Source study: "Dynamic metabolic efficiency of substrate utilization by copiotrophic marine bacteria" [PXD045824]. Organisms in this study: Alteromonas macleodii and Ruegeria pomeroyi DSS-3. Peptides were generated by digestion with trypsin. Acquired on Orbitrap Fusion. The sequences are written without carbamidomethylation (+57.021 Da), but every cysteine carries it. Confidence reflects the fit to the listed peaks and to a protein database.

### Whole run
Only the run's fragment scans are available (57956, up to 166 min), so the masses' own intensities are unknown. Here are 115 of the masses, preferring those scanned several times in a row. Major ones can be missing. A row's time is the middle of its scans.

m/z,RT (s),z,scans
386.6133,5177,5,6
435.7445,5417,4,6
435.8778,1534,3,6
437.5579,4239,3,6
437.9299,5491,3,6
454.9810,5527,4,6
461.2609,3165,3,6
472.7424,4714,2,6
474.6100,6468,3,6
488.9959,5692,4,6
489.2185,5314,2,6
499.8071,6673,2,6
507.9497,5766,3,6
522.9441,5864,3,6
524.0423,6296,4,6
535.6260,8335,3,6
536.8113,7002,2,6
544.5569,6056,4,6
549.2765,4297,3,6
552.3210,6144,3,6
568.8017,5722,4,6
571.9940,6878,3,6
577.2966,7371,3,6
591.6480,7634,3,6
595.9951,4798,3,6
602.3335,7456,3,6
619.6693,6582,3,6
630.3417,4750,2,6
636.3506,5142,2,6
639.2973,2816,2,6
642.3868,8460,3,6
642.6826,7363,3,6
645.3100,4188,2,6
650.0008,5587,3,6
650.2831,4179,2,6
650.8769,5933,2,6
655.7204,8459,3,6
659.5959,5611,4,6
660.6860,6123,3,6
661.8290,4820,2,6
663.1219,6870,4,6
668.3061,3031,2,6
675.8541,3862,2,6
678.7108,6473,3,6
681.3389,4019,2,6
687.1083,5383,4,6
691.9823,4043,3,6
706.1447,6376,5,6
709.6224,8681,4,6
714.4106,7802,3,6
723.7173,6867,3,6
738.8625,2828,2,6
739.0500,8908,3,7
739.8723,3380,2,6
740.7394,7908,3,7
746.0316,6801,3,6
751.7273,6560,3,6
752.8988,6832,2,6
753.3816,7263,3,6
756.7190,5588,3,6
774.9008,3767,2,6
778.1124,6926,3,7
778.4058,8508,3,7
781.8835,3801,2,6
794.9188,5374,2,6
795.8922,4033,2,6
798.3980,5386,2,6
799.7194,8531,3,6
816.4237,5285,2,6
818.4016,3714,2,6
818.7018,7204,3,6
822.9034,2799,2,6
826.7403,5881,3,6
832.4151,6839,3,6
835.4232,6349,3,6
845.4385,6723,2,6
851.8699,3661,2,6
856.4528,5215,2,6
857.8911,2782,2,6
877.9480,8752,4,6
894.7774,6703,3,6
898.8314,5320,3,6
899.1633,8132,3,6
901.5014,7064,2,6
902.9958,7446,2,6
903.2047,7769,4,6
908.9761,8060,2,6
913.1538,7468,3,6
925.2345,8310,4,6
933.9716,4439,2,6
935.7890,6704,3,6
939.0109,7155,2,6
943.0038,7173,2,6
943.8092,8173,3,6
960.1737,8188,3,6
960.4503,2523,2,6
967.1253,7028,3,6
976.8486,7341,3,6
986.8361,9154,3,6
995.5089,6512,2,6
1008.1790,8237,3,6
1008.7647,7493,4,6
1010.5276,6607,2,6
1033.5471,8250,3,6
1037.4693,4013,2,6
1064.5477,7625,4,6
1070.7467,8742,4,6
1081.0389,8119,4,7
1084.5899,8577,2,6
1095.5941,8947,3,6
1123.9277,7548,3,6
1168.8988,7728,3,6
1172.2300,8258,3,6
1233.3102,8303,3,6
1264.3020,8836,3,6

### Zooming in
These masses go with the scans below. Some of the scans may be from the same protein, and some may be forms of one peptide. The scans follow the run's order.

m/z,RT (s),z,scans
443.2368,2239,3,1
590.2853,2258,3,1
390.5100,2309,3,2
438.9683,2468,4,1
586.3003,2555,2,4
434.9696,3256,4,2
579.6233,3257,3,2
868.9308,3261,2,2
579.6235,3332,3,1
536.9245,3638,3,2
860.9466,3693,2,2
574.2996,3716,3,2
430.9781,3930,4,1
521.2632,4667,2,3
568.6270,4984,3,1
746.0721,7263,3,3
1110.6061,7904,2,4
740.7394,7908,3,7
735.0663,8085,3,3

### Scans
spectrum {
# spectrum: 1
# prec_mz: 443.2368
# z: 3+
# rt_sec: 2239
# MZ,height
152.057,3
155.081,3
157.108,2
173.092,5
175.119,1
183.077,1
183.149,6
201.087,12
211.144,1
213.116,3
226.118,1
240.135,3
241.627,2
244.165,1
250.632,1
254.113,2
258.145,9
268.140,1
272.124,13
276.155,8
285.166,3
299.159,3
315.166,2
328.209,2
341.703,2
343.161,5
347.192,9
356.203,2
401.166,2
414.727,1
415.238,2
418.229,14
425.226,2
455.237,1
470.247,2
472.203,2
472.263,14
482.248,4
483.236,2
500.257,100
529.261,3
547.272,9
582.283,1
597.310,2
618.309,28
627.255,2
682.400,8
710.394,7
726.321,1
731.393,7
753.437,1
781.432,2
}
Fragment matches: 155.081 internal GP, 173.092 internal AE-CO, 183.077 internal AE-H2O, 183.149 internal PI-CO, 201.087 internal AE, 211.144 internal PI, 213.116 b4-H2O²⁺, 241.627 b5-H2O²⁺, 250.632 b5²⁺, 254.113 internal AEA-H2O, 258.145 y2-H2O, 268.140 b2-NH3, 272.124 internal AEA, 276.155 y2, 285.166 b2, 299.159 b6²⁺, 328.209 a3, 343.161 internal AEAA, 347.192 y3, 356.203 b3, 401.166 internal EAAE, 414.727 y8²⁺, 418.229 y4, 425.226 b4-H2O, 472.263 a5, 482.248 b5-H2O, 483.236 b5-NH3, 500.257 b5, 529.261 y5-H2O, 547.272 y5, 597.310 b6, 618.309 y6, 682.400 a7, 710.394 b7, 731.393 y7, 753.437 a8, 781.432 b8
ID: RQASGPIAEAAEK
ID confidence: very strong
Protein: Small ribosomal subunit protein uS2 (rpsB, Q5LRZ4)

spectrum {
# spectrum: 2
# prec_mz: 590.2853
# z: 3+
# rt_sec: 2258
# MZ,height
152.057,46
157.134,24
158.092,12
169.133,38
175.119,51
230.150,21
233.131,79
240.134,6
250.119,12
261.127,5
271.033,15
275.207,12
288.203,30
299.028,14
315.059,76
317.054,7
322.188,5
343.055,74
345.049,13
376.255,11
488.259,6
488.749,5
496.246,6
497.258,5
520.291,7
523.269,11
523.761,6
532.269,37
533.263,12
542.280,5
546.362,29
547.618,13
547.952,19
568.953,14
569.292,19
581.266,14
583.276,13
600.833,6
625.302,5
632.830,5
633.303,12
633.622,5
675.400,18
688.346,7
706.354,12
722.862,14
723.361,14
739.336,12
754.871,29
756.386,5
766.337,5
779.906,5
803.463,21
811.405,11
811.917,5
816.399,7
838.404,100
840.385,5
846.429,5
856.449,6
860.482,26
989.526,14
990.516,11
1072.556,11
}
Fragment matches: 233.131 a2, 261.127 b2, 275.207 y2, 376.255 y3, 546.362 y5, 568.953 prec-CH4SO³⁺, 569.292 b5-CH4SO, 600.833 y12-CH4SO²⁺, 632.830 y12²⁺, 675.400 y6, 688.346 y13-H2O²⁺, 722.862 y14-CH4SO²⁺, 723.361 y14-CH4SO²⁺ M+1, 754.871 y14²⁺, 803.463 y8, 811.405 y15²⁺, 860.482 y9, 989.526 y10, 1072.556 y11-CH4SO
ID: M(ox)IDEKM(ox)EGGAEGLTKK
ID confidence: very strong
Protein: Small ribosomal subunit protein uS2 (rpsB, Q5LRZ4)

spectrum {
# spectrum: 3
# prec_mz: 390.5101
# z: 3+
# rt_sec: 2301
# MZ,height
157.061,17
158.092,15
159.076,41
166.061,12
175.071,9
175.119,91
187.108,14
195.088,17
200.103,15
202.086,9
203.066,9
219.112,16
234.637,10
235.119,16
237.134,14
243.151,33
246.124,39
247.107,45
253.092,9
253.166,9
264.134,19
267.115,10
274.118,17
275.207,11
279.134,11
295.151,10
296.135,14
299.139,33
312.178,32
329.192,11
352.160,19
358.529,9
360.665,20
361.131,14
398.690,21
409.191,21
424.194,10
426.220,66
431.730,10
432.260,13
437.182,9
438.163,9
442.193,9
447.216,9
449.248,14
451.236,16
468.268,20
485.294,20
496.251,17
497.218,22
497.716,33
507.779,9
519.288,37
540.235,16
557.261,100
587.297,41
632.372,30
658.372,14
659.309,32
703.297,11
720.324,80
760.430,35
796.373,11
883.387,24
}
Fragment matches: 158.092 y1-NH3, 159.076 b2, 175.119 y1, 200.103 internal AQ, 279.134 y4²⁺, 295.151 y2-NH3, 312.178 y2, 360.665 y5²⁺, 409.191 y3-NH3, 426.220 y3, 442.193 y6²⁺, 497.716 y7-NH3²⁺, 540.235 y4-NH3, 557.261 y4, 703.297 y5-NH3, 720.324 y5, 883.387 y6
ID: SAQYYMNHR
ID confidence: very strong
Protein: Small ribosomal subunit protein uS2 (rpsB, Q5LRZ4)

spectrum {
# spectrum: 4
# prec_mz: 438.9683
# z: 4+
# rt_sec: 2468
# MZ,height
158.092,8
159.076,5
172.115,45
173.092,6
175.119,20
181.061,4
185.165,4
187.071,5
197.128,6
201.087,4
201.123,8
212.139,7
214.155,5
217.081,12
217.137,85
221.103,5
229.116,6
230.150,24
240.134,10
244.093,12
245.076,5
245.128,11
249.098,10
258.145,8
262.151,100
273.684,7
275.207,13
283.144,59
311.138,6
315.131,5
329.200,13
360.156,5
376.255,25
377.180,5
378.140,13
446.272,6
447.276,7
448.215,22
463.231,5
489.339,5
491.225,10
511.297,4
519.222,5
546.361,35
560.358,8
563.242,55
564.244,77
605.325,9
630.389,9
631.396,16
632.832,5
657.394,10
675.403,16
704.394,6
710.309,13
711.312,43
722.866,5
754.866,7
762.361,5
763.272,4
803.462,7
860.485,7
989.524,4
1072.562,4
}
Compared with scan 2, this peptide measures about 15.99 Da lighter. The peaks in common include that scan's y3, y5, y6, y8, y9, y10, y12²⁺ and y14²⁺.
Fragment matches: 217.137 a2, 244.093 internal EGG, 245.128 b2, 273.684 y5²⁺, 275.207 y2, 315.131 internal EGGA, 329.200 y6-H2O²⁺, 360.156 b3, 376.255 y3, 489.339 y4, 546.361 y5, 632.832 y12²⁺, 657.394 y6-H2O, 675.403 y6, 722.866 y14-CH4SO²⁺, 754.866 y14²⁺, 803.462 y8, 860.485 y9, 989.524 y10, 1072.562 y11-CH4SO
ID: MIDEKM(ox)EGGAEGLTKK
ID confidence: very strong
Protein: Small ribosomal subunit protein uS2 (rpsB, Q5LRZ4)

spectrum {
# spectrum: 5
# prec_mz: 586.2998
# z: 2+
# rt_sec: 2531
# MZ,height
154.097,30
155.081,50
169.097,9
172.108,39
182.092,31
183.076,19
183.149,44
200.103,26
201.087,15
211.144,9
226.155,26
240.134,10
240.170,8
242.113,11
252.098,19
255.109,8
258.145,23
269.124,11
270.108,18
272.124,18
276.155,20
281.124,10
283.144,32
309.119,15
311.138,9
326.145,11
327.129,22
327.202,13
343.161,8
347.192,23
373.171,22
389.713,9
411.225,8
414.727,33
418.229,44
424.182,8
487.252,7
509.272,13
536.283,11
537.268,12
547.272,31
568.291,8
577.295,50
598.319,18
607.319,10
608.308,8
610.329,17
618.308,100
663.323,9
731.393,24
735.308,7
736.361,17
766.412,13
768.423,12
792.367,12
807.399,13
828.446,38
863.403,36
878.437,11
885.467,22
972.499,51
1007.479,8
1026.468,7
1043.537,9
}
Against scan 1, this peptide measures about 156.10 Da lighter. Recurring here: scan 1's y2, y3, y4, y5, y6, y7 and y8²⁺. Moved by the same mass: that scan's b3 to 200.103 (b2 here).
Fragment matches: 155.081 internal GP, 172.108 a2, 182.092 b2-H2O, 183.076 b2-NH3, 183.149 internal PI-CO, 200.103 b2, 201.087 internal AE, 211.144 internal PI, 242.113 internal SGP, 258.145 y2-H2O, 269.124 b3-H2O, 270.108 b3-NH3, 272.124 internal AEA, 276.155 y2, 326.145 b4-H2O, 327.129 b4-NH3, 343.161 internal AEAA, 347.192 y3, 411.225 internal PIAE, 414.727 y8²⁺, 418.229 y4, 424.182 b5-NH3, 536.283 b6-H2O, 537.268 b6-NH3, 547.272 y5, 577.295 prec-H2O²⁺, 607.319 b7-H2O, 608.308 b7-NH3, 618.308 y6, 731.393 y7, 736.361 b8-H2O, 807.399 b9-H2O, 828.446 y8, 878.437 b10-H2O, 885.467 y9, 972.499 y10, 1007.479 b11-H2O, 1043.537 y11
ID: QASGPIAEAAEK
ID confidence: very strong
Protein: Small ribosomal subunit protein uS2 (rpsB, Q5LRZ4)
Probably co-isolated: FYAEMDRNK, charge 2, m/z 587.27; its peaks: 311.138 b2, 663.323 y5, 792.367 y6, 863.403 y7, 1026.468 y8

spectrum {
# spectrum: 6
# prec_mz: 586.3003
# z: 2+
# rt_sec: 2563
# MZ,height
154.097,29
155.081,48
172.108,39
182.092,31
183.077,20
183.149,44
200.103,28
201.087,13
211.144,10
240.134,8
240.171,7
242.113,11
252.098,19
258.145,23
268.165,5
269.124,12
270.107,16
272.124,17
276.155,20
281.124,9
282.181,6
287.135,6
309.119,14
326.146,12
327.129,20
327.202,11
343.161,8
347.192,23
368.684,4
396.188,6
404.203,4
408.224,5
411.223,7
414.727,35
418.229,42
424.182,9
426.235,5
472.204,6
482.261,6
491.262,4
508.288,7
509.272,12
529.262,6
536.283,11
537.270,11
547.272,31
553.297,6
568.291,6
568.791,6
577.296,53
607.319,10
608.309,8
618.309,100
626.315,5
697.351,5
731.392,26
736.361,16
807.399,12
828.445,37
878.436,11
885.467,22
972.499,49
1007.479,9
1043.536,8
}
Same precursor as scan 5. Shared peaks include that scan's y5, y6, y7, y8, y8²⁺, y9, y10 and y11.
Fragment matches: 155.081 internal GP, 172.108 a2, 182.092 b2-H2O, 183.077 b2-NH3, 183.149 internal PI-CO, 200.103 b2, 201.087 internal AE, 211.144 internal PI, 242.113 internal SGP, 258.145 y2-H2O, 268.165 internal GPI, 269.124 b3-H2O, 270.107 b3-NH3, 272.124 internal AEA, 276.155 y2, 282.181 internal PIA, 287.135 b3, 326.146 b4-H2O, 327.129 b4-NH3, 343.161 internal AEAA, 347.192 y3, 411.223 internal PIAE, 414.727 y8²⁺, 418.229 y4, 424.182 b5-NH3, 482.261 internal PIAEA, 529.262 y5-H2O, 536.283 b6-H2O, 537.270 b6-NH3, 547.272 y5, 553.297 internal PIAEAA, 577.296 prec-H2O²⁺, 607.319 b7-H2O, 608.309 b7-NH3, 618.309 y6, 731.392 y7, 736.361 b8-H2O, 807.399 b9-H2O, 828.445 y8, 878.436 b10-H2O, 885.467 y9, 972.499 y10, 1007.479 b11-H2O, 1043.536 y11
ID: QASGPIAEAAEK
ID confidence: very strong
Protein: Small ribosomal subunit protein uS2 (rpsB, Q5LRZ4)

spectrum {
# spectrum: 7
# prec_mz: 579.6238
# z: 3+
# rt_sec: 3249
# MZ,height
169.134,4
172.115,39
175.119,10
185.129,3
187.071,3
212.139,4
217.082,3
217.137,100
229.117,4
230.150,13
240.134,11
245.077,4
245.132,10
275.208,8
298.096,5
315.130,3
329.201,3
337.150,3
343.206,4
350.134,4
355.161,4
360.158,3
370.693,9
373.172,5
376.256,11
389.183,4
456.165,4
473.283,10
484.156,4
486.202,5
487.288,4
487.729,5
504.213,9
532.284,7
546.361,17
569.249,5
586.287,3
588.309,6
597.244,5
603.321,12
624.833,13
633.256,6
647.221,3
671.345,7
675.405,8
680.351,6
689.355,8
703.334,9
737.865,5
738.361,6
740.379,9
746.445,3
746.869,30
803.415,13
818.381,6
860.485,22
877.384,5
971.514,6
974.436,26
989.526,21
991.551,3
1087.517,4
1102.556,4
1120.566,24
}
Against scan 4, this peptide measures about 15.99 Da lighter. The peaks in common include scan 4's b2, b3, y2, y3, y5, y6, y9 and y10. Moved by the same mass, divided by the ion's charge: scan 4's y12²⁺ to 624.833, y14²⁺ to 746.869.
Fragment matches: 187.071 internal EG, 212.139 internal TK-H2O, 217.082 internal DE-CO, 217.137 a2, 229.117 internal ID, 230.150 internal TK, 245.077 internal DE, 245.132 b2, 275.208 y2, 315.130 internal EGGA, 329.201 y6-H2O²⁺, 355.161 internal DEK-H2O, 360.158 b3, 373.172 internal DEK, 376.256 y3, 389.183 internal EKM, 504.213 internal DEKM, 546.361 y5, 624.833 y12²⁺, 675.405 y6, 680.351 y13-H2O²⁺, 689.355 y13²⁺, 737.865 y14-H2O²⁺, 738.361 y14-NH3²⁺, 746.445 y7, 746.869 y14²⁺, 803.415 y15²⁺, 860.485 y9, 877.384 b7, 971.514 y10-H2O, 989.526 y10, 1102.556 y11-H2O, 1120.566 y11
ID: MIDEKMEGGAEGLTKK
ID confidence: very strong
Protein: Small ribosomal subunit protein uS2 (rpsB, Q5LRZ4)

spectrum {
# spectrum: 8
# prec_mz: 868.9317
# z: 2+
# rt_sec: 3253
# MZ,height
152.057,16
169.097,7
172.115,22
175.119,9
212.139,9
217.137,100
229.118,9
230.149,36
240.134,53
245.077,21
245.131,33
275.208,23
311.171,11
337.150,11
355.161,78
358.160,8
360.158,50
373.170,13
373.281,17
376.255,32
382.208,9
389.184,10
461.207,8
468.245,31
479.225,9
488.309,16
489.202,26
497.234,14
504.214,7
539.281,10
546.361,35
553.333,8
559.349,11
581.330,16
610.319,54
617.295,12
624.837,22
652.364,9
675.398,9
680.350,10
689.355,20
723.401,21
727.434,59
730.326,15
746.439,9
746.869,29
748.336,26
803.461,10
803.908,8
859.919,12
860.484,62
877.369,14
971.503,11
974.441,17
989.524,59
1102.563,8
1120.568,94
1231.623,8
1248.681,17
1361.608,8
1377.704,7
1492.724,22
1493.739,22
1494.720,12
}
The same neutral mass as scan 7, in a different charge state and at about the same time. Shared peaks include that scan's y6, y7, y9, y10, y11, y12²⁺, y13²⁺ and y14²⁺.
Fragment matches: 212.139 internal TK-H2O, 217.137 a2, 229.118 internal ID, 230.149 internal TK, 245.077 internal DE, 245.131 b2, 275.208 y2, 355.161 internal DEK-H2O, 358.160 internal IDE, 360.158 b3, 373.170 internal DEK, 376.255 y3, 389.184 internal EKM, 461.207 a4, 489.202 b4, 504.214 internal DEKM, 546.361 y5, 617.295 b5, 624.837 y12²⁺, 675.398 y6, 680.350 y13-H2O²⁺, 689.355 y13²⁺, 730.326 b6-H2O, 746.439 y7, 746.869 y14²⁺, 748.336 b6, 803.461 y8, 859.919 prec-H2O²⁺, 860.484 y9, 989.524 y10, 1102.563 y11-H2O, 1120.568 y11, 1361.608 b13, 1377.704 y13, 1492.724 y14, 1493.739 y14 M+1
ID: MIDEKMEGGAEGLTKK
ID confidence: very strong
Protein: Small ribosomal subunit protein uS2 (rpsB, Q5LRZ4)

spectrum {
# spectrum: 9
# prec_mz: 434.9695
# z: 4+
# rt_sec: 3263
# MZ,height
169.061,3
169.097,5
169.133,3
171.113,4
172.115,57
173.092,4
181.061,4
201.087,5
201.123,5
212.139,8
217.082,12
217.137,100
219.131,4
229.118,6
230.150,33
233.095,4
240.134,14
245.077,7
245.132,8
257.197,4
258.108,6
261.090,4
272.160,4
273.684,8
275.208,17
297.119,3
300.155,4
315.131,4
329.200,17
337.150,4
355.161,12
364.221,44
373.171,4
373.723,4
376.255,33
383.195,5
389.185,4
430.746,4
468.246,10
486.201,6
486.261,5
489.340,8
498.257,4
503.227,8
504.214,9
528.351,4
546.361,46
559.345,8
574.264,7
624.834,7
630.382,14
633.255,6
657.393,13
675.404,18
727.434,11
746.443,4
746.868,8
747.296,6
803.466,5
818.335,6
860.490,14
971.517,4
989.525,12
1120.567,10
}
Same neutral mass as scan 8, in a different charge state and at about the same time. The peaks in common include that scan's y6, y7, y8, y9, y10, y11, y12²⁺ and y14²⁺.
Fragment matches: 171.113 internal GL, 173.092 internal AE-CO, 201.087 internal AE, 201.123 internal ID-CO, 212.139 internal TK-H2O, 217.082 internal DE-CO, 217.137 a2, 229.118 internal ID, 230.150 internal TK, 233.095 internal ME-CO, 245.077 internal DE, 245.132 b2, 257.197 y2-H2O, 258.108 internal GAE, 261.090 internal ME, 272.160 internal GLT, 273.684 y5²⁺, 275.208 y2, 300.155 internal EGL, 315.131 internal EGGA, 329.200 y6-H2O²⁺, 355.161 internal DEK-H2O, 373.171 internal DEK, 373.723 y7²⁺, 376.255 y3, 389.185 internal EKM, 430.746 y9²⁺, 486.261 y10-H2O²⁺, 489.340 y4, 504.214 internal DEKM, 528.351 y5-H2O, 546.361 y5, 624.834 y12²⁺, 657.393 y6-H2O, 675.404 y6, 746.443 y7, 746.868 y14²⁺, 803.466 y8, 860.490 y9, 971.517 y10-H2O, 989.525 y10, 1120.567 y11
ID: MIDEKMEGGAEGLTKK
ID confidence: very strong
Protein: Small ribosomal subunit protein uS2 (rpsB, Q5LRZ4)

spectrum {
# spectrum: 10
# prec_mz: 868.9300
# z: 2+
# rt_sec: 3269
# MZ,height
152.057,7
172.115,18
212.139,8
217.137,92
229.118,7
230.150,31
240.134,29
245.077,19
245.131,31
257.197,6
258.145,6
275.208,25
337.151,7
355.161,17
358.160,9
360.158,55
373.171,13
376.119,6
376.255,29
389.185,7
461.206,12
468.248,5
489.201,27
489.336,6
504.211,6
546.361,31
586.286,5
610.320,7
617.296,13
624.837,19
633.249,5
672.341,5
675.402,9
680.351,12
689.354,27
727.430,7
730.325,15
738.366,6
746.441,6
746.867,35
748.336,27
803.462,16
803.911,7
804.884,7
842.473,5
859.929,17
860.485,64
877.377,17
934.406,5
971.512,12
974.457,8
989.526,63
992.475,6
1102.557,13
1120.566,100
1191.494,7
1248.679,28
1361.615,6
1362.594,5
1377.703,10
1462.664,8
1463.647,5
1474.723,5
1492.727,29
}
Same precursor as scan 8 and at about the same time. Shared peaks include scan 8's y9, y10, y11, y12²⁺, y13, y13²⁺, y14 and y14²⁺.
Fragment matches: 212.139 internal TK-H2O, 217.137 a2, 229.118 internal ID, 230.150 internal TK, 240.134 internal EK-H2O, 245.077 internal DE, 245.131 b2, 257.197 y2-H2O, 258.145 internal EK, 275.208 y2, 355.161 internal DEK-H2O, 358.160 internal IDE, 360.158 b3, 373.171 internal DEK, 376.255 y3, 389.185 internal EKM, 461.206 a4, 489.201 b4, 489.336 y4, 504.211 internal DEKM, 546.361 y5, 617.296 b5, 624.837 y12²⁺, 675.402 y6, 680.351 y13-H2O²⁺, 689.354 y13²⁺, 730.325 b6-H2O, 746.441 y7, 746.867 y14²⁺, 748.336 b6, 803.462 y8, 842.473 y9-H2O, 859.929 prec-H2O²⁺, 860.485 y9, 877.377 b7, 934.406 b8, 971.512 y10-H2O, 989.526 y10, 1102.557 y11-H2O, 1120.566 y11, 1191.494 b11, 1361.615 b13, 1377.703 y13, 1462.664 b14, 1474.723 y14-H2O, 1492.727 y14
ID: MIDEKMEGGAEGLTKK
ID confidence: very strong
Protein: Small ribosomal subunit protein uS2 (rpsB, Q5LRZ4)

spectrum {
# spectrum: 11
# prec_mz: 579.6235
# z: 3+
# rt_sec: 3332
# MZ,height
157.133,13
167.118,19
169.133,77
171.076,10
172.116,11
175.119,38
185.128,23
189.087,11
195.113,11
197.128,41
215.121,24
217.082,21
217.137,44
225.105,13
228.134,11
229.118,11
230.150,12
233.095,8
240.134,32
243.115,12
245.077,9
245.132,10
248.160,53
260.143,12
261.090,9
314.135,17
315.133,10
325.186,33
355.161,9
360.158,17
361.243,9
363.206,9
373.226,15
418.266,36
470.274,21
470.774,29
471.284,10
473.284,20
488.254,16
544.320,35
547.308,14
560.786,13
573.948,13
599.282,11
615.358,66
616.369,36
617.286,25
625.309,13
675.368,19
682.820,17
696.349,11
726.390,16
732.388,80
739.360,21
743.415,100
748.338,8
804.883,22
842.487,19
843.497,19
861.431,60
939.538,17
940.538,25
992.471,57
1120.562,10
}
Same neutral mass as scan 8, in a different charge state. Shared peaks include scan 8's b2, b3, b6 and y11.
Fragment matches: 217.137 a2, 245.132 b2, 360.158 b3, 560.786 y11²⁺, 573.948 prec-NH3³⁺, 599.282 b5-H2O, 748.338 b6, 1120.562 y11
ID: MIDEKMEGGAEGLTKK
ID confidence: strong
Protein: Small ribosomal subunit protein uS2 (rpsB, Q5LRZ4)
Probably co-isolated: TDPVQAAAQVR, charge 2, m/z 578.31; its peaks: 175.119 y1, 217.082 b2, 314.135 b3, 473.284 y4, 544.320 y5, 615.358 y6, 743.415 y7, 842.487 y8, 939.538 y9

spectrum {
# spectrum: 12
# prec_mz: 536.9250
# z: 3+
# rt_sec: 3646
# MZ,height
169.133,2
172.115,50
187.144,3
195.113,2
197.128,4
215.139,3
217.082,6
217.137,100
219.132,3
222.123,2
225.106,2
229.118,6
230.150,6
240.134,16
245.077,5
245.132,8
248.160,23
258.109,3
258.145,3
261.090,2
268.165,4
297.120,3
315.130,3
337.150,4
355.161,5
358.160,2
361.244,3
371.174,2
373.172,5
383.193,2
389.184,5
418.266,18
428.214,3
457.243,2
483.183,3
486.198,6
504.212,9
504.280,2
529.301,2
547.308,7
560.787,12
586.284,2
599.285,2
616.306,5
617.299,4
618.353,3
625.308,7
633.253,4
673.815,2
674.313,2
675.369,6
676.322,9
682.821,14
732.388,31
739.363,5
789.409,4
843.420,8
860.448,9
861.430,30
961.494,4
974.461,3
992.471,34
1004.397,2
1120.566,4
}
Compared with scan 10, the neutral mass is about 128.09 Da lighter. Shared peaks include scan 10's b2 and b5. Moved by the same mass: that scan's y3 to 248.160 (y2 here), y4 to 361.244 (y3 here), y5 to 418.266 (y4 here), y6 to 547.308 (y5 here), y8 to 675.369 (y7 here).
Fragment matches: 217.082 internal DE-CO, 217.137 a2, 229.118 internal ID, 230.150 y2-H2O, 240.134 internal EK-H2O, 245.077 internal DE, 245.132 b2, 248.160 y2, 258.109 internal GAE, 258.145 internal EK, 261.090 internal ME, 315.130 internal EGGA, 355.161 internal DEK-H2O, 358.160 internal IDE, 361.244 y3, 371.174 internal EKM-H2O, 373.172 internal DEK, 389.184 internal EKM, 418.266 y4, 504.212 internal DEKM, 529.301 y5-H2O, 547.308 y5, 560.787 y11²⁺, 599.285 b5-H2O, 616.306 y12-H2O²⁺, 617.299 b5, 625.308 y12²⁺, 673.815 y13-H2O²⁺, 674.313 y13-NH3²⁺, 675.369 y7, 682.821 y13²⁺, 732.388 y8, 739.363 y14²⁺, 843.420 y9-H2O, 861.430 y9, 974.461 y10-H2O, 992.471 y10, 1120.566 y11
ID: MIDEKMEGGAEGLTK
ID confidence: very strong
Protein: Small ribosomal subunit protein uS2 (rpsB, Q5LRZ4)
Probably co-isolated: ITAIGDSELR, charge 2, m/z 537.79; its peaks: 215.139 b2, 504.280 y4, 676.322 y6, 789.409 y7, 860.448 y8, 961.494 y9

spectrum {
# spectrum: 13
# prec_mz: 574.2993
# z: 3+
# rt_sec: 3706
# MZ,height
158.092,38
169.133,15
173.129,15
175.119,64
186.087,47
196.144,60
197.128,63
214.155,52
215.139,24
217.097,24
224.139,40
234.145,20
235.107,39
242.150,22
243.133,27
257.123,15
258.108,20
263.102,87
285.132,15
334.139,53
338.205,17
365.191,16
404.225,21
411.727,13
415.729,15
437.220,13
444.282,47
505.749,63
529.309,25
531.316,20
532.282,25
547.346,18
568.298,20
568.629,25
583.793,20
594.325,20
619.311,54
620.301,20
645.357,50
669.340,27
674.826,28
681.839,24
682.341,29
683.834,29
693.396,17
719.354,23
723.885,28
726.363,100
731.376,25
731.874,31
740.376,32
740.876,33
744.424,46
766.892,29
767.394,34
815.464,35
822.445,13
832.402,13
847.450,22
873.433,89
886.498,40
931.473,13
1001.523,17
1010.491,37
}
Fragment matches: 158.092 y1-NH3, 175.119 y1, 214.155 a2, 215.139 internal LE-CO, 224.139 b2-H2O, 242.150 b2, 243.133 internal LE, 258.108 internal EAG, 285.132 internal HF, 338.205 b3-NH3, 365.191 internal AGVH, 404.225 y3, 415.729 b8-H2O²⁺, 437.220 y7²⁺, 505.749 y8²⁺, 532.282 y4, 568.298 prec-H2O³⁺, 568.629 prec-NH3³⁺, 583.793 y10²⁺, 594.325 b6-H2O, 619.311 y11²⁺, 669.340 y5, 674.826 y12-H2O²⁺, 683.834 y12²⁺, 693.396 b7-H2O, 726.363 y6, 731.376 y13-H2O²⁺, 731.874 y13-H2O²⁺ M+1, 740.376 y13²⁺, 740.876 y13²⁺ M+1, 873.433 y7, 1010.491 y8
ID: QLLEAGVHFGHQTQR
ID confidence: very strong
Protein: Small ribosomal subunit protein uS2 (rpsB, Q5LRZ4)

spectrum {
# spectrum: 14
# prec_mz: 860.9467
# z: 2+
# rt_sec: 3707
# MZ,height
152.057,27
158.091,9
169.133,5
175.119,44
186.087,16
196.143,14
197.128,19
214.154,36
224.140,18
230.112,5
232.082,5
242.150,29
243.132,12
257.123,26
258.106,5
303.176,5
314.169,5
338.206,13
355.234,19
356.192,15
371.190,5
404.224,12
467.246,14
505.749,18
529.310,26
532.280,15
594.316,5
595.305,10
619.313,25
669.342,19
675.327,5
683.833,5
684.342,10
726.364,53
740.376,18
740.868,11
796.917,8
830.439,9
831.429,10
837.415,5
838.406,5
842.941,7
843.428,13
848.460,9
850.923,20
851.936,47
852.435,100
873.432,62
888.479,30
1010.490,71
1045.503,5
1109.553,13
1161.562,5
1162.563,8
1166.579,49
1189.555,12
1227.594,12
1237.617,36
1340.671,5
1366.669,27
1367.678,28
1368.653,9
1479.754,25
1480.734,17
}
Same neutral mass as scan 13, in a different charge state and at about the same time. Recurring here: that scan's y5, y6, y7, y8, y8²⁺, y11²⁺, y12²⁺ and y13²⁺.
Fragment matches: 158.091 y1-NH3, 175.119 y1, 214.154 a2, 224.140 b2-H2O, 230.112 internal QT, 242.150 b2, 243.132 internal LE, 258.106 internal EAG, 303.176 y2, 314.169 internal LEA, 338.206 b3-NH3, 355.234 b3, 371.190 internal LEAG, 404.224 y3, 467.246 b4-NH3, 505.749 y8²⁺, 532.280 y4, 595.305 b11²⁺, 619.313 y11²⁺, 669.342 y5, 675.327 y12-NH3²⁺, 683.833 y12²⁺, 726.364 y6, 740.376 y13²⁺, 796.917 y14²⁺, 831.429 b8-NH3, 848.460 b8, 851.936 prec-H2O²⁺, 852.435 prec-NH3²⁺, 873.432 y7, 1010.490 y8, 1109.553 y9, 1166.579 y10, 1237.617 y11, 1366.669 y12, 1367.678 y12 M+1, 1479.754 y13
ID: QLLEAGVHFGHQTQR
ID confidence: very strong
Protein: Small ribosomal subunit protein uS2 (rpsB, Q5LRZ4)

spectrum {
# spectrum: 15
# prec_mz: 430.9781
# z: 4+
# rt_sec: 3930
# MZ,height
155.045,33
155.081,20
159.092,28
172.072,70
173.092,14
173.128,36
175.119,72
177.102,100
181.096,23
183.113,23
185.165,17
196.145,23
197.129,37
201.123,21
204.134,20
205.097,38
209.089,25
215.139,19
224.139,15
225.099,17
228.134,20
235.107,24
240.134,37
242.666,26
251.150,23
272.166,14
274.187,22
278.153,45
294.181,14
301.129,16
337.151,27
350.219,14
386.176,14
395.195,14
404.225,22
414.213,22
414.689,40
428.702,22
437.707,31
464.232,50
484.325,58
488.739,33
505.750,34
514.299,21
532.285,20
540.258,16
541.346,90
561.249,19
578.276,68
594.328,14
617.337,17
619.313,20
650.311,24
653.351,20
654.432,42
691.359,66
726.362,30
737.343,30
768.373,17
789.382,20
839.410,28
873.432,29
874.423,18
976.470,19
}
The same neutral mass as scan 14, in a different charge state, but 4 min later. The peaks in common include scan 14's y1, y3, y4, y6, y7, y8²⁺ and y11²⁺.
Fragment matches: 175.119 y1, 224.139 b2-H2O, 404.225 y3, 505.750 y8²⁺, 532.285 y4, 594.328 b6-H2O, 619.313 y11²⁺, 726.362 y6, 873.432 y7
ID: QLLEAGVHFGHQTQR
ID confidence: strong
Protein: Small ribosomal subunit protein uS2 (rpsB, Q5LRZ4)
Probably co-isolated: FGATASLVHADLGGHNR, charge 4, m/z 431.47; its peaks: 205.097 b2, 653.351 y6, 768.373 y7, 839.410 y8, 976.470 y9

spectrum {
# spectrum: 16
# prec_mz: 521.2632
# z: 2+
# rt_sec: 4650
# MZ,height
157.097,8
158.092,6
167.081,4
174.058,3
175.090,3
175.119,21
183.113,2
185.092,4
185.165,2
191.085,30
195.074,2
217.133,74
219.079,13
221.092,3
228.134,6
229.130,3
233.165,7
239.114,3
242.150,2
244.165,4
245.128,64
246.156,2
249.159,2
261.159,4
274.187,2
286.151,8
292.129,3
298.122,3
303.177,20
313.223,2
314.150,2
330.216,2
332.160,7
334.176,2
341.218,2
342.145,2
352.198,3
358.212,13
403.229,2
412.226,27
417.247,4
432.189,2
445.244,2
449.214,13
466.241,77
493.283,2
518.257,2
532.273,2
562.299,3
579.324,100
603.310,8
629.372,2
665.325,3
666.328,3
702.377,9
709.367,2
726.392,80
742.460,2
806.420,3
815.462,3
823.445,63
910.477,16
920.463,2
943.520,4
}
Fragment matches: 157.097 internal SP-CO, 158.092 y1-NH3, 167.081 internal SP-H2O, 175.119 y1, 185.092 internal SP, 191.085 a2, 217.133 internal PF-CO, 219.079 b2, 221.092 internal YG, 229.130 y2-NH3, 233.165 internal FI-CO, 245.128 internal PF, 246.156 y2, 261.159 internal FI, 286.151 y3-NH3, 292.129 internal YGA, 298.122 b3-H2O, 303.177 y3, 314.150 internal SPF-H2O, 332.160 internal SPF, 334.176 internal IYG, 358.212 internal PFI, 412.226 y7²⁺, 445.244 internal SPFI, 449.214 y4-NH3, 466.241 y4, 562.299 y5-NH3, 579.324 y5, 709.367 y6-NH3, 726.392 y6, 806.420 y7-NH3, 823.445 y7, 910.477 y8
ID: MSPFIYGAR
ID confidence: very strong
Protein: Small ribosomal subunit protein uS2 (rpsB, Q5LRZ4)

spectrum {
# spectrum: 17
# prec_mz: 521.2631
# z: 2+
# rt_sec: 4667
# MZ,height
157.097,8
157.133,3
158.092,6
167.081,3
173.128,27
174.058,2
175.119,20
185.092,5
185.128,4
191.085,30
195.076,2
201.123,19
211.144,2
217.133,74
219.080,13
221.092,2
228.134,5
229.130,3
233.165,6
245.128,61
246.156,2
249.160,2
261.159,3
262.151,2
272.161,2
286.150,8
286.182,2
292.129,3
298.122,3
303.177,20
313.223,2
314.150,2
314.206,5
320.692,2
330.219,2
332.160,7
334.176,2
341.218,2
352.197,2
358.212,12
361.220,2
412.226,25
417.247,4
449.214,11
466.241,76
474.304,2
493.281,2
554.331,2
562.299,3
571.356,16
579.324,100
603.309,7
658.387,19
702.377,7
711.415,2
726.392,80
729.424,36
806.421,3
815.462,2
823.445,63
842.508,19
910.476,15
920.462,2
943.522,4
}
Same precursor as scan 16 and at about the same time. Shared peaks include that scan's y2, y3, y4, y5, y6, y7, y7²⁺ and y8.
Fragment matches: 157.097 internal SP-CO, 158.092 y1-NH3, 167.081 internal SP-H2O, 175.119 y1, 185.092 internal SP, 191.085 a2, 217.133 internal PF-CO, 219.080 b2, 221.092 internal YG, 229.130 y2-NH3, 233.165 internal FI-CO, 245.128 internal PF, 246.156 y2, 261.159 internal FI, 286.150 y3-NH3, 292.129 internal YGA, 298.122 b3-H2O, 303.177 y3, 314.150 internal SPF-H2O, 332.160 internal SPF, 334.176 internal IYG, 358.212 internal PFI, 412.226 y7²⁺, 449.214 y4-NH3, 466.241 y4, 562.299 y5-NH3, 579.324 y5, 726.392 y6, 806.421 y7-NH3, 823.445 y7, 910.476 y8
ID: MSPFIYGAR
ID confidence: very strong
Protein: Small ribosomal subunit protein uS2 (rpsB, Q5LRZ4)
Probably co-isolated: SLIASPLVSR, charge 2, m/z 521.82; its peaks: 201.123 b2, 262.151 y2, 314.206 b3, 361.220 y3, 474.304 y4, 571.356 y5, 658.387 y6, 729.424 y7, 842.508 y8

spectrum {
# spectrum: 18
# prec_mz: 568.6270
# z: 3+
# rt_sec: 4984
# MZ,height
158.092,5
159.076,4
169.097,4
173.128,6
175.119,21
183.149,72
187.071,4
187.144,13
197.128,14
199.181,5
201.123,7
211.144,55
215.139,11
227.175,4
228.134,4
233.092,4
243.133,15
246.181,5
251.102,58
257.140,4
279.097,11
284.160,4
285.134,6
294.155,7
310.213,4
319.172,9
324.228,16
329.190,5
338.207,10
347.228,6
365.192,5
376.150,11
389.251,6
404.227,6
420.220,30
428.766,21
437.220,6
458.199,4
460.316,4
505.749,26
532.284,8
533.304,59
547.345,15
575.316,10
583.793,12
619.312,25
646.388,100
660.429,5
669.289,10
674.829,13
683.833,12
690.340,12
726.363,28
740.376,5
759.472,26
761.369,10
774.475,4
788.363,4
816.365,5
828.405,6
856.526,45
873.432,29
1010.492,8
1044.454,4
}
Against scan 13, the neutral mass is about 17.02 Da lighter. Shared peaks include scan 13's y7, y7²⁺, y8, y8²⁺, y10²⁺, y11²⁺, y12²⁺ and y13²⁺.
Fragment matches: 158.092 y1-NH3, 175.119 y1, 197.128 a2, 228.134 internal AGV, 294.155 internal GVH, 310.213 a3, 338.207 b3, 365.192 internal AGVH, 404.227 y3, 437.220 y7²⁺, 505.749 y8²⁺, 532.284 y4, 583.793 y10²⁺, 619.312 y11²⁺, 674.829 y12-H2O²⁺, 683.833 y12²⁺, 726.363 y6, 740.376 y13²⁺, 873.432 y7, 1010.492 y8
ID: (pyro)-QLLEAGVHFGHQTQR
ID confidence: very strong
Protein: Small ribosomal subunit protein uS2 (rpsB, Q5LRZ4)
Probably co-isolated: DYPIILTSGR, charge 2, m/z 567.81; its peaks: 279.097 b2, 319.172 y3, 376.150 b3, 420.220 y4, 533.304 y5, 646.388 y6, 759.472 y7, 856.526 y8

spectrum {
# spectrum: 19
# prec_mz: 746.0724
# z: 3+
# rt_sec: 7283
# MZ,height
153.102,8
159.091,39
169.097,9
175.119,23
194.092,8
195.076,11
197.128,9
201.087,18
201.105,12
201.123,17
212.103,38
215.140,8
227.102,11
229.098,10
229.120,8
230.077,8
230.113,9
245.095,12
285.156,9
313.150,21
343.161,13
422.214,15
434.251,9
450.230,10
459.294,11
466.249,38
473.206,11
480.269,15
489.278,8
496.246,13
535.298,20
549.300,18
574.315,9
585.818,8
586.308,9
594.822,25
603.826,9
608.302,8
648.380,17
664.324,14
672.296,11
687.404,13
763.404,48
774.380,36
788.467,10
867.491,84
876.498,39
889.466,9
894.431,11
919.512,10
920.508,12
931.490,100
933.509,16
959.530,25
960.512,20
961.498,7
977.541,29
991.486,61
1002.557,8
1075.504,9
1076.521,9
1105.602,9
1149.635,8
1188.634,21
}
Fragment matches: 197.128 internal VP, 201.123 internal TV, 212.103 internal TQ-H2O, 215.140 internal LT, 229.120 internal LD, 230.113 internal TQ, 245.095 internal PM(ox), 285.156 b3, 422.214 b4, 434.251 y8-CH4SO²⁺, 459.294 y4, 466.249 y8²⁺, 473.206 internal PM(ox)LD, 480.269 b9-H2O²⁺, 489.278 b9²⁺, 535.298 b5, 574.315 y5, 594.822 b11-H2O²⁺, 603.826 b11²⁺, 648.380 b6, 687.404 y6, 763.404 b7, 867.491 y8-CH4SO, 876.498 b8, 889.466 b16²⁺, 931.490 y8, 959.530 b9-H2O, 960.512 b9-NH3, 977.541 b9, 1105.602 b10, 1188.634 b11-H2O
ID: NGIHILDLTQTVPM(ox)LDQALK
ID confidence: very strong
Protein: Small ribosomal subunit protein uS2 (rpsB, Q5LRZ4)
Probably co-isolated: AEAPAWCFVNVPMVDVSSTR, charge 3, m/z 746.02; its peaks: 175.119 y1, 201.087 b2, 450.230 y4, 549.300 y5, 664.324 y6, 894.431 y8, 991.486 y9

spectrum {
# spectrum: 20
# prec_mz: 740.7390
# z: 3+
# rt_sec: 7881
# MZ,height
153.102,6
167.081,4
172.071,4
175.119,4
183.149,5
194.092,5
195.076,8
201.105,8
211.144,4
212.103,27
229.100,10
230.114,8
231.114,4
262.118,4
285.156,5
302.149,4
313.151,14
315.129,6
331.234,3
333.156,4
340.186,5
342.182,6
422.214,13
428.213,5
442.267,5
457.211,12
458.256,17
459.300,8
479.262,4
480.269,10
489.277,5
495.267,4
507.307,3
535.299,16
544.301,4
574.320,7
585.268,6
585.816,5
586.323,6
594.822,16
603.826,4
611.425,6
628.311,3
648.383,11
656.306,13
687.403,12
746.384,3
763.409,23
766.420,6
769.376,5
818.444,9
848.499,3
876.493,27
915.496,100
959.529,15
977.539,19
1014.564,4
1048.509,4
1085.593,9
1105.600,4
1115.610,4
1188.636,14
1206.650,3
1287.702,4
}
Relative to scan 19, the neutral mass is about 16.00 Da lighter. The peaks in common include that scan's b7, b8, b9, b9²⁺, b10, b11²⁺, y5 and y6. Moved by the same mass, divided by the ion's charge: that scan's y8 to 915.496, y8²⁺ to 458.256.
Fragment matches: 172.071 b2, 201.105 internal PM-CO, 212.103 internal TQ-H2O, 229.100 internal PM, 230.114 internal TQ, 285.156 b3, 315.129 internal DQA, 331.234 y3, 342.182 internal PML, 422.214 b4, 428.213 internal LDQA, 442.267 y4-NH3, 457.211 internal PMLD, 458.256 y8²⁺, 479.262 internal HILD, 480.269 b9-H2O²⁺, 489.277 b9²⁺, 507.307 a5, 535.299 b5, 544.301 b10-H2O²⁺, 574.320 y5, 585.268 internal PMLDQ, 594.822 b11-H2O²⁺, 603.826 b11²⁺, 648.383 b6, 656.306 internal PMLDQA, 687.403 y6, 746.384 b7-NH3, 763.409 b7, 818.444 y7, 848.499 a8, 876.493 b8, 915.496 y8, 959.529 b9-H2O, 977.539 b9, 1014.564 y9, 1105.600 b10, 1115.610 y10, 1188.636 b11-H2O, 1206.650 b11, 1287.702 b12-H2O
ID: NGIHILDLTQTVPMLDQALK
ID confidence: very strong
Protein: Small ribosomal subunit protein uS2 (rpsB, Q5LRZ4)

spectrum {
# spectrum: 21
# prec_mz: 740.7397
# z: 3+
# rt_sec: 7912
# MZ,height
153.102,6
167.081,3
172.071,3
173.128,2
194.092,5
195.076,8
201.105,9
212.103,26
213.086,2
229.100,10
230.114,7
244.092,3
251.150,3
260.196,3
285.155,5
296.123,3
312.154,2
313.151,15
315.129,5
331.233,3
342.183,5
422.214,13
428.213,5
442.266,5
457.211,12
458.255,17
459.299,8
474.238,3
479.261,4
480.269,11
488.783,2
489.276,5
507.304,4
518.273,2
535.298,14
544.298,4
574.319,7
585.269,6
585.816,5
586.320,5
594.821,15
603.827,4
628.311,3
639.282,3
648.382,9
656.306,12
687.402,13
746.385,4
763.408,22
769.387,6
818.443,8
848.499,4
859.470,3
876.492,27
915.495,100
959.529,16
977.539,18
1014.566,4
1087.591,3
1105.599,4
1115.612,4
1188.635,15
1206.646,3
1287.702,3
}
The same precursor as scan 20. Shared peaks include scan 20's y3, y5, y6, y7, y8, y8²⁺, y9 and y10.
Fragment matches: 172.071 b2, 201.105 internal PM-CO, 212.103 internal TQ-H2O, 229.100 internal PM, 230.114 internal TQ, 244.092 internal DQ, 251.150 internal IH, 260.196 y2, 285.155 b3, 315.129 internal DQA, 331.233 y3, 342.183 internal PML, 422.214 b4, 428.213 internal LDQA, 442.266 y4-NH3, 457.211 internal PMLD, 458.255 y8²⁺, 479.261 internal HILD, 480.269 b9-H2O²⁺, 489.276 b9²⁺, 507.304 a5, 518.273 b5-NH3, 535.298 b5, 544.298 b10-H2O²⁺, 574.319 y5, 585.269 internal PMLDQ, 594.821 b11-H2O²⁺, 603.827 b11²⁺, 648.382 b6, 656.306 internal PMLDQA, 687.402 y6, 746.385 b7-NH3, 763.408 b7, 818.443 y7, 848.499 a8, 859.470 b8-NH3, 876.492 b8, 915.495 y8, 959.529 b9-H2O, 977.539 b9, 1014.566 y9, 1087.591 b10-H2O, 1105.599 b10, 1115.612 y10, 1188.635 b11-H2O, 1206.646 b11, 1287.702 b12-H2O
ID: NGIHILDLTQTVPMLDQALK
ID confidence: very strong
Protein: Small ribosomal subunit protein uS2 (rpsB, Q5LRZ4)

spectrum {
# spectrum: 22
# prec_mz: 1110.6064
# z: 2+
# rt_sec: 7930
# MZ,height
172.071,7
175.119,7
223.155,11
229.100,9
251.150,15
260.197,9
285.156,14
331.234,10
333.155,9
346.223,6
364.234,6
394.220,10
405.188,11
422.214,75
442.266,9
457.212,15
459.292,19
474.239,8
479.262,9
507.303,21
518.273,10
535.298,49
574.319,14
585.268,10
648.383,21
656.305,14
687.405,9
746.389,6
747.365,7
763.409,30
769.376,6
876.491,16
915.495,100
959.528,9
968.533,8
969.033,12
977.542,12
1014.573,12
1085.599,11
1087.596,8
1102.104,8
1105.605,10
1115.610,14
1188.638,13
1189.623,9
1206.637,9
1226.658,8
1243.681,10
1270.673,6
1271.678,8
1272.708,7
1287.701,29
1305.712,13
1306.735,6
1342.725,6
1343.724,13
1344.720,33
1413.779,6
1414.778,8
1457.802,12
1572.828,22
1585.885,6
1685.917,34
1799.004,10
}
Same neutral mass as scan 21, in a different charge state and at about the same time. The peaks in common include scan 21's b11, y2, y3, y5, y6, y8, y9 and y10.
Fragment matches: 172.071 b2, 223.155 internal IH-CO, 229.100 internal PM, 251.150 internal IH, 260.197 y2, 285.156 b3, 331.234 y3, 364.234 internal IHI, 394.220 a4, 405.188 b4-NH3, 422.214 b4, 442.266 y4-NH3, 457.212 internal PMLD, 459.292 y4, 479.262 internal HILD, 507.303 a5, 518.273 b5-NH3, 535.298 b5, 574.319 y5, 585.268 internal PMLDQ, 648.383 b6, 656.305 internal PMLDQA, 687.405 y6, 746.389 b7-NH3, 763.409 b7, 876.491 b8, 915.495 y8, 959.528 b9-H2O, 968.533 y17²⁺, 969.033 y17²⁺ M+1, 977.542 b9, 1014.573 y9, 1087.596 b10-H2O, 1105.605 b10, 1115.610 y10, 1188.638 b11-H2O, 1189.623 b11-NH3, 1206.637 b11, 1243.681 y11, 1287.701 b12-H2O, 1305.712 b12, 1344.720 y12, 1457.802 y13, 1572.828 y14, 1685.917 y15, 1799.004 y16
ID: NGIHILDLTQTVPMLDQALK
ID confidence: very strong
Protein: Small ribosomal subunit protein uS2 (rpsB, Q5LRZ4)

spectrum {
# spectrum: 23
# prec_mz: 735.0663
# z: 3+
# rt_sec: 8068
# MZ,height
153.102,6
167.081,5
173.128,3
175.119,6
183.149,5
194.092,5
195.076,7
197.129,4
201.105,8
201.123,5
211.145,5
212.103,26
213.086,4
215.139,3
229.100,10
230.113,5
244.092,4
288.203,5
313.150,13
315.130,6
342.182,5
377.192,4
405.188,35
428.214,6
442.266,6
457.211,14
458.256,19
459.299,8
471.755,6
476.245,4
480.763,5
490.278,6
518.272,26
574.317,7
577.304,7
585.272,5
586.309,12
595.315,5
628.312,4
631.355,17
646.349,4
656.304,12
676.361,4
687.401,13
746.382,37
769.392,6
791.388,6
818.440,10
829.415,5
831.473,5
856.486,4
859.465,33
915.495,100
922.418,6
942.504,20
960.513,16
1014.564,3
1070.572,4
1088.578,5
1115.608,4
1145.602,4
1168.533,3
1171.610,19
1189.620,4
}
Compared with scan 20, the neutral mass is about 17.02 Da lighter. Recurring here: that scan's y5, y6, y7, y8, y8²⁺, y9 and y10. Moved by the same mass: scan 20's b4 to 405.188, b5 to 518.272, b6 to 631.355, b7 to 746.382, b8 to 859.465.
Fragment matches: 173.128 internal TV-CO, 194.092 b4-H2O²⁺, 197.129 internal VP, 201.105 internal PM-CO, 201.123 internal TV, 212.103 internal TQ-H2O, 215.139 internal LT, 229.100 internal PM, 230.113 internal TQ, 244.092 internal DQ, 315.130 internal DQA, 342.182 internal PML, 377.192 a4, 405.188 b4, 428.214 internal LDQA, 442.266 y4-NH3, 457.211 internal PMLD, 458.256 y8²⁺, 471.755 b9-H2O²⁺, 480.763 b9²⁺, 490.278 a5, 518.272 b5, 574.317 y5, 585.272 internal PMLDQ, 586.309 b11-H2O²⁺, 595.315 b11²⁺, 631.355 b6, 656.304 internal PMLDQA, 687.401 y6, 746.382 b7, 818.440 y7, 831.473 a8, 859.465 b8, 915.495 y8, 942.504 b9-H2O, 960.513 b9, 1014.564 y9, 1070.572 b10-H2O, 1088.578 b10, 1115.608 y10, 1171.610 b11-H2O, 1189.620 b11
ID: N(-nh3)GIHILDLTQTVPMLDQALK
ID confidence: moderate
Protein: Small ribosomal subunit protein uS2 (rpsB, Q5LRZ4), if the peptide is right

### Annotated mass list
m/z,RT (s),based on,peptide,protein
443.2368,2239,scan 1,RQASGPIAEAAEK,rpsB
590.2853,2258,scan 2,M(ox)IDEKM(ox)EGGAEGLTKK,rpsB
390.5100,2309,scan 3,SAQYYMNHR,rpsB
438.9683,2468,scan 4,MIDEKM(ox)EGGAEGLTKK,rpsB
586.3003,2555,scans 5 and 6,QASGPIAEAAEK,rpsB
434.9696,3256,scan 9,MIDEKMEGGAEGLTKK,rpsB
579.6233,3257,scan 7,MIDEKMEGGAEGLTKK,rpsB
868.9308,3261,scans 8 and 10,MIDEKMEGGAEGLTKK,rpsB
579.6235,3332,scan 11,MIDEKMEGGAEGLTKK,rpsB
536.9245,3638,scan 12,MIDEKMEGGAEGLTK,rpsB
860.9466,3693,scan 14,QLLEAGVHFGHQTQR,rpsB
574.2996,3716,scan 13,QLLEAGVHFGHQTQR,rpsB
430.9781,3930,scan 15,QLLEAGVHFGHQTQR,rpsB
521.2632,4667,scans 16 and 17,MSPFIYGAR,rpsB
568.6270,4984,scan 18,(pyro)-QLLEAGVHFGHQTQR,rpsB
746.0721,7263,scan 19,NGIHILDLTQTVPM(ox)LDQALK,rpsB
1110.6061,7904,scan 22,NGIHILDLTQTVPMLDQALK,rpsB
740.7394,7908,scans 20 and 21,NGIHILDLTQTVPMLDQALK,rpsB
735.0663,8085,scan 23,N(-nh3)GIHILDLTQTVPMLDQALK (uncertain),"rpsB, if the peptide is right"

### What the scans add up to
- Scans 1, 2, 3, 4, 5, 6, 7, 8, 9, 10, 11, 12, 13, 14, 15, 16, 17, 18, 19, 20, 21 and 22: 8 peptides of Small ribosomal subunit protein uS2 (rpsB, Q5LRZ4). These scans cover residues 10-24, 29-57, 76-97 and 118-133 of its 257 residues. Scan 23 may belong here too.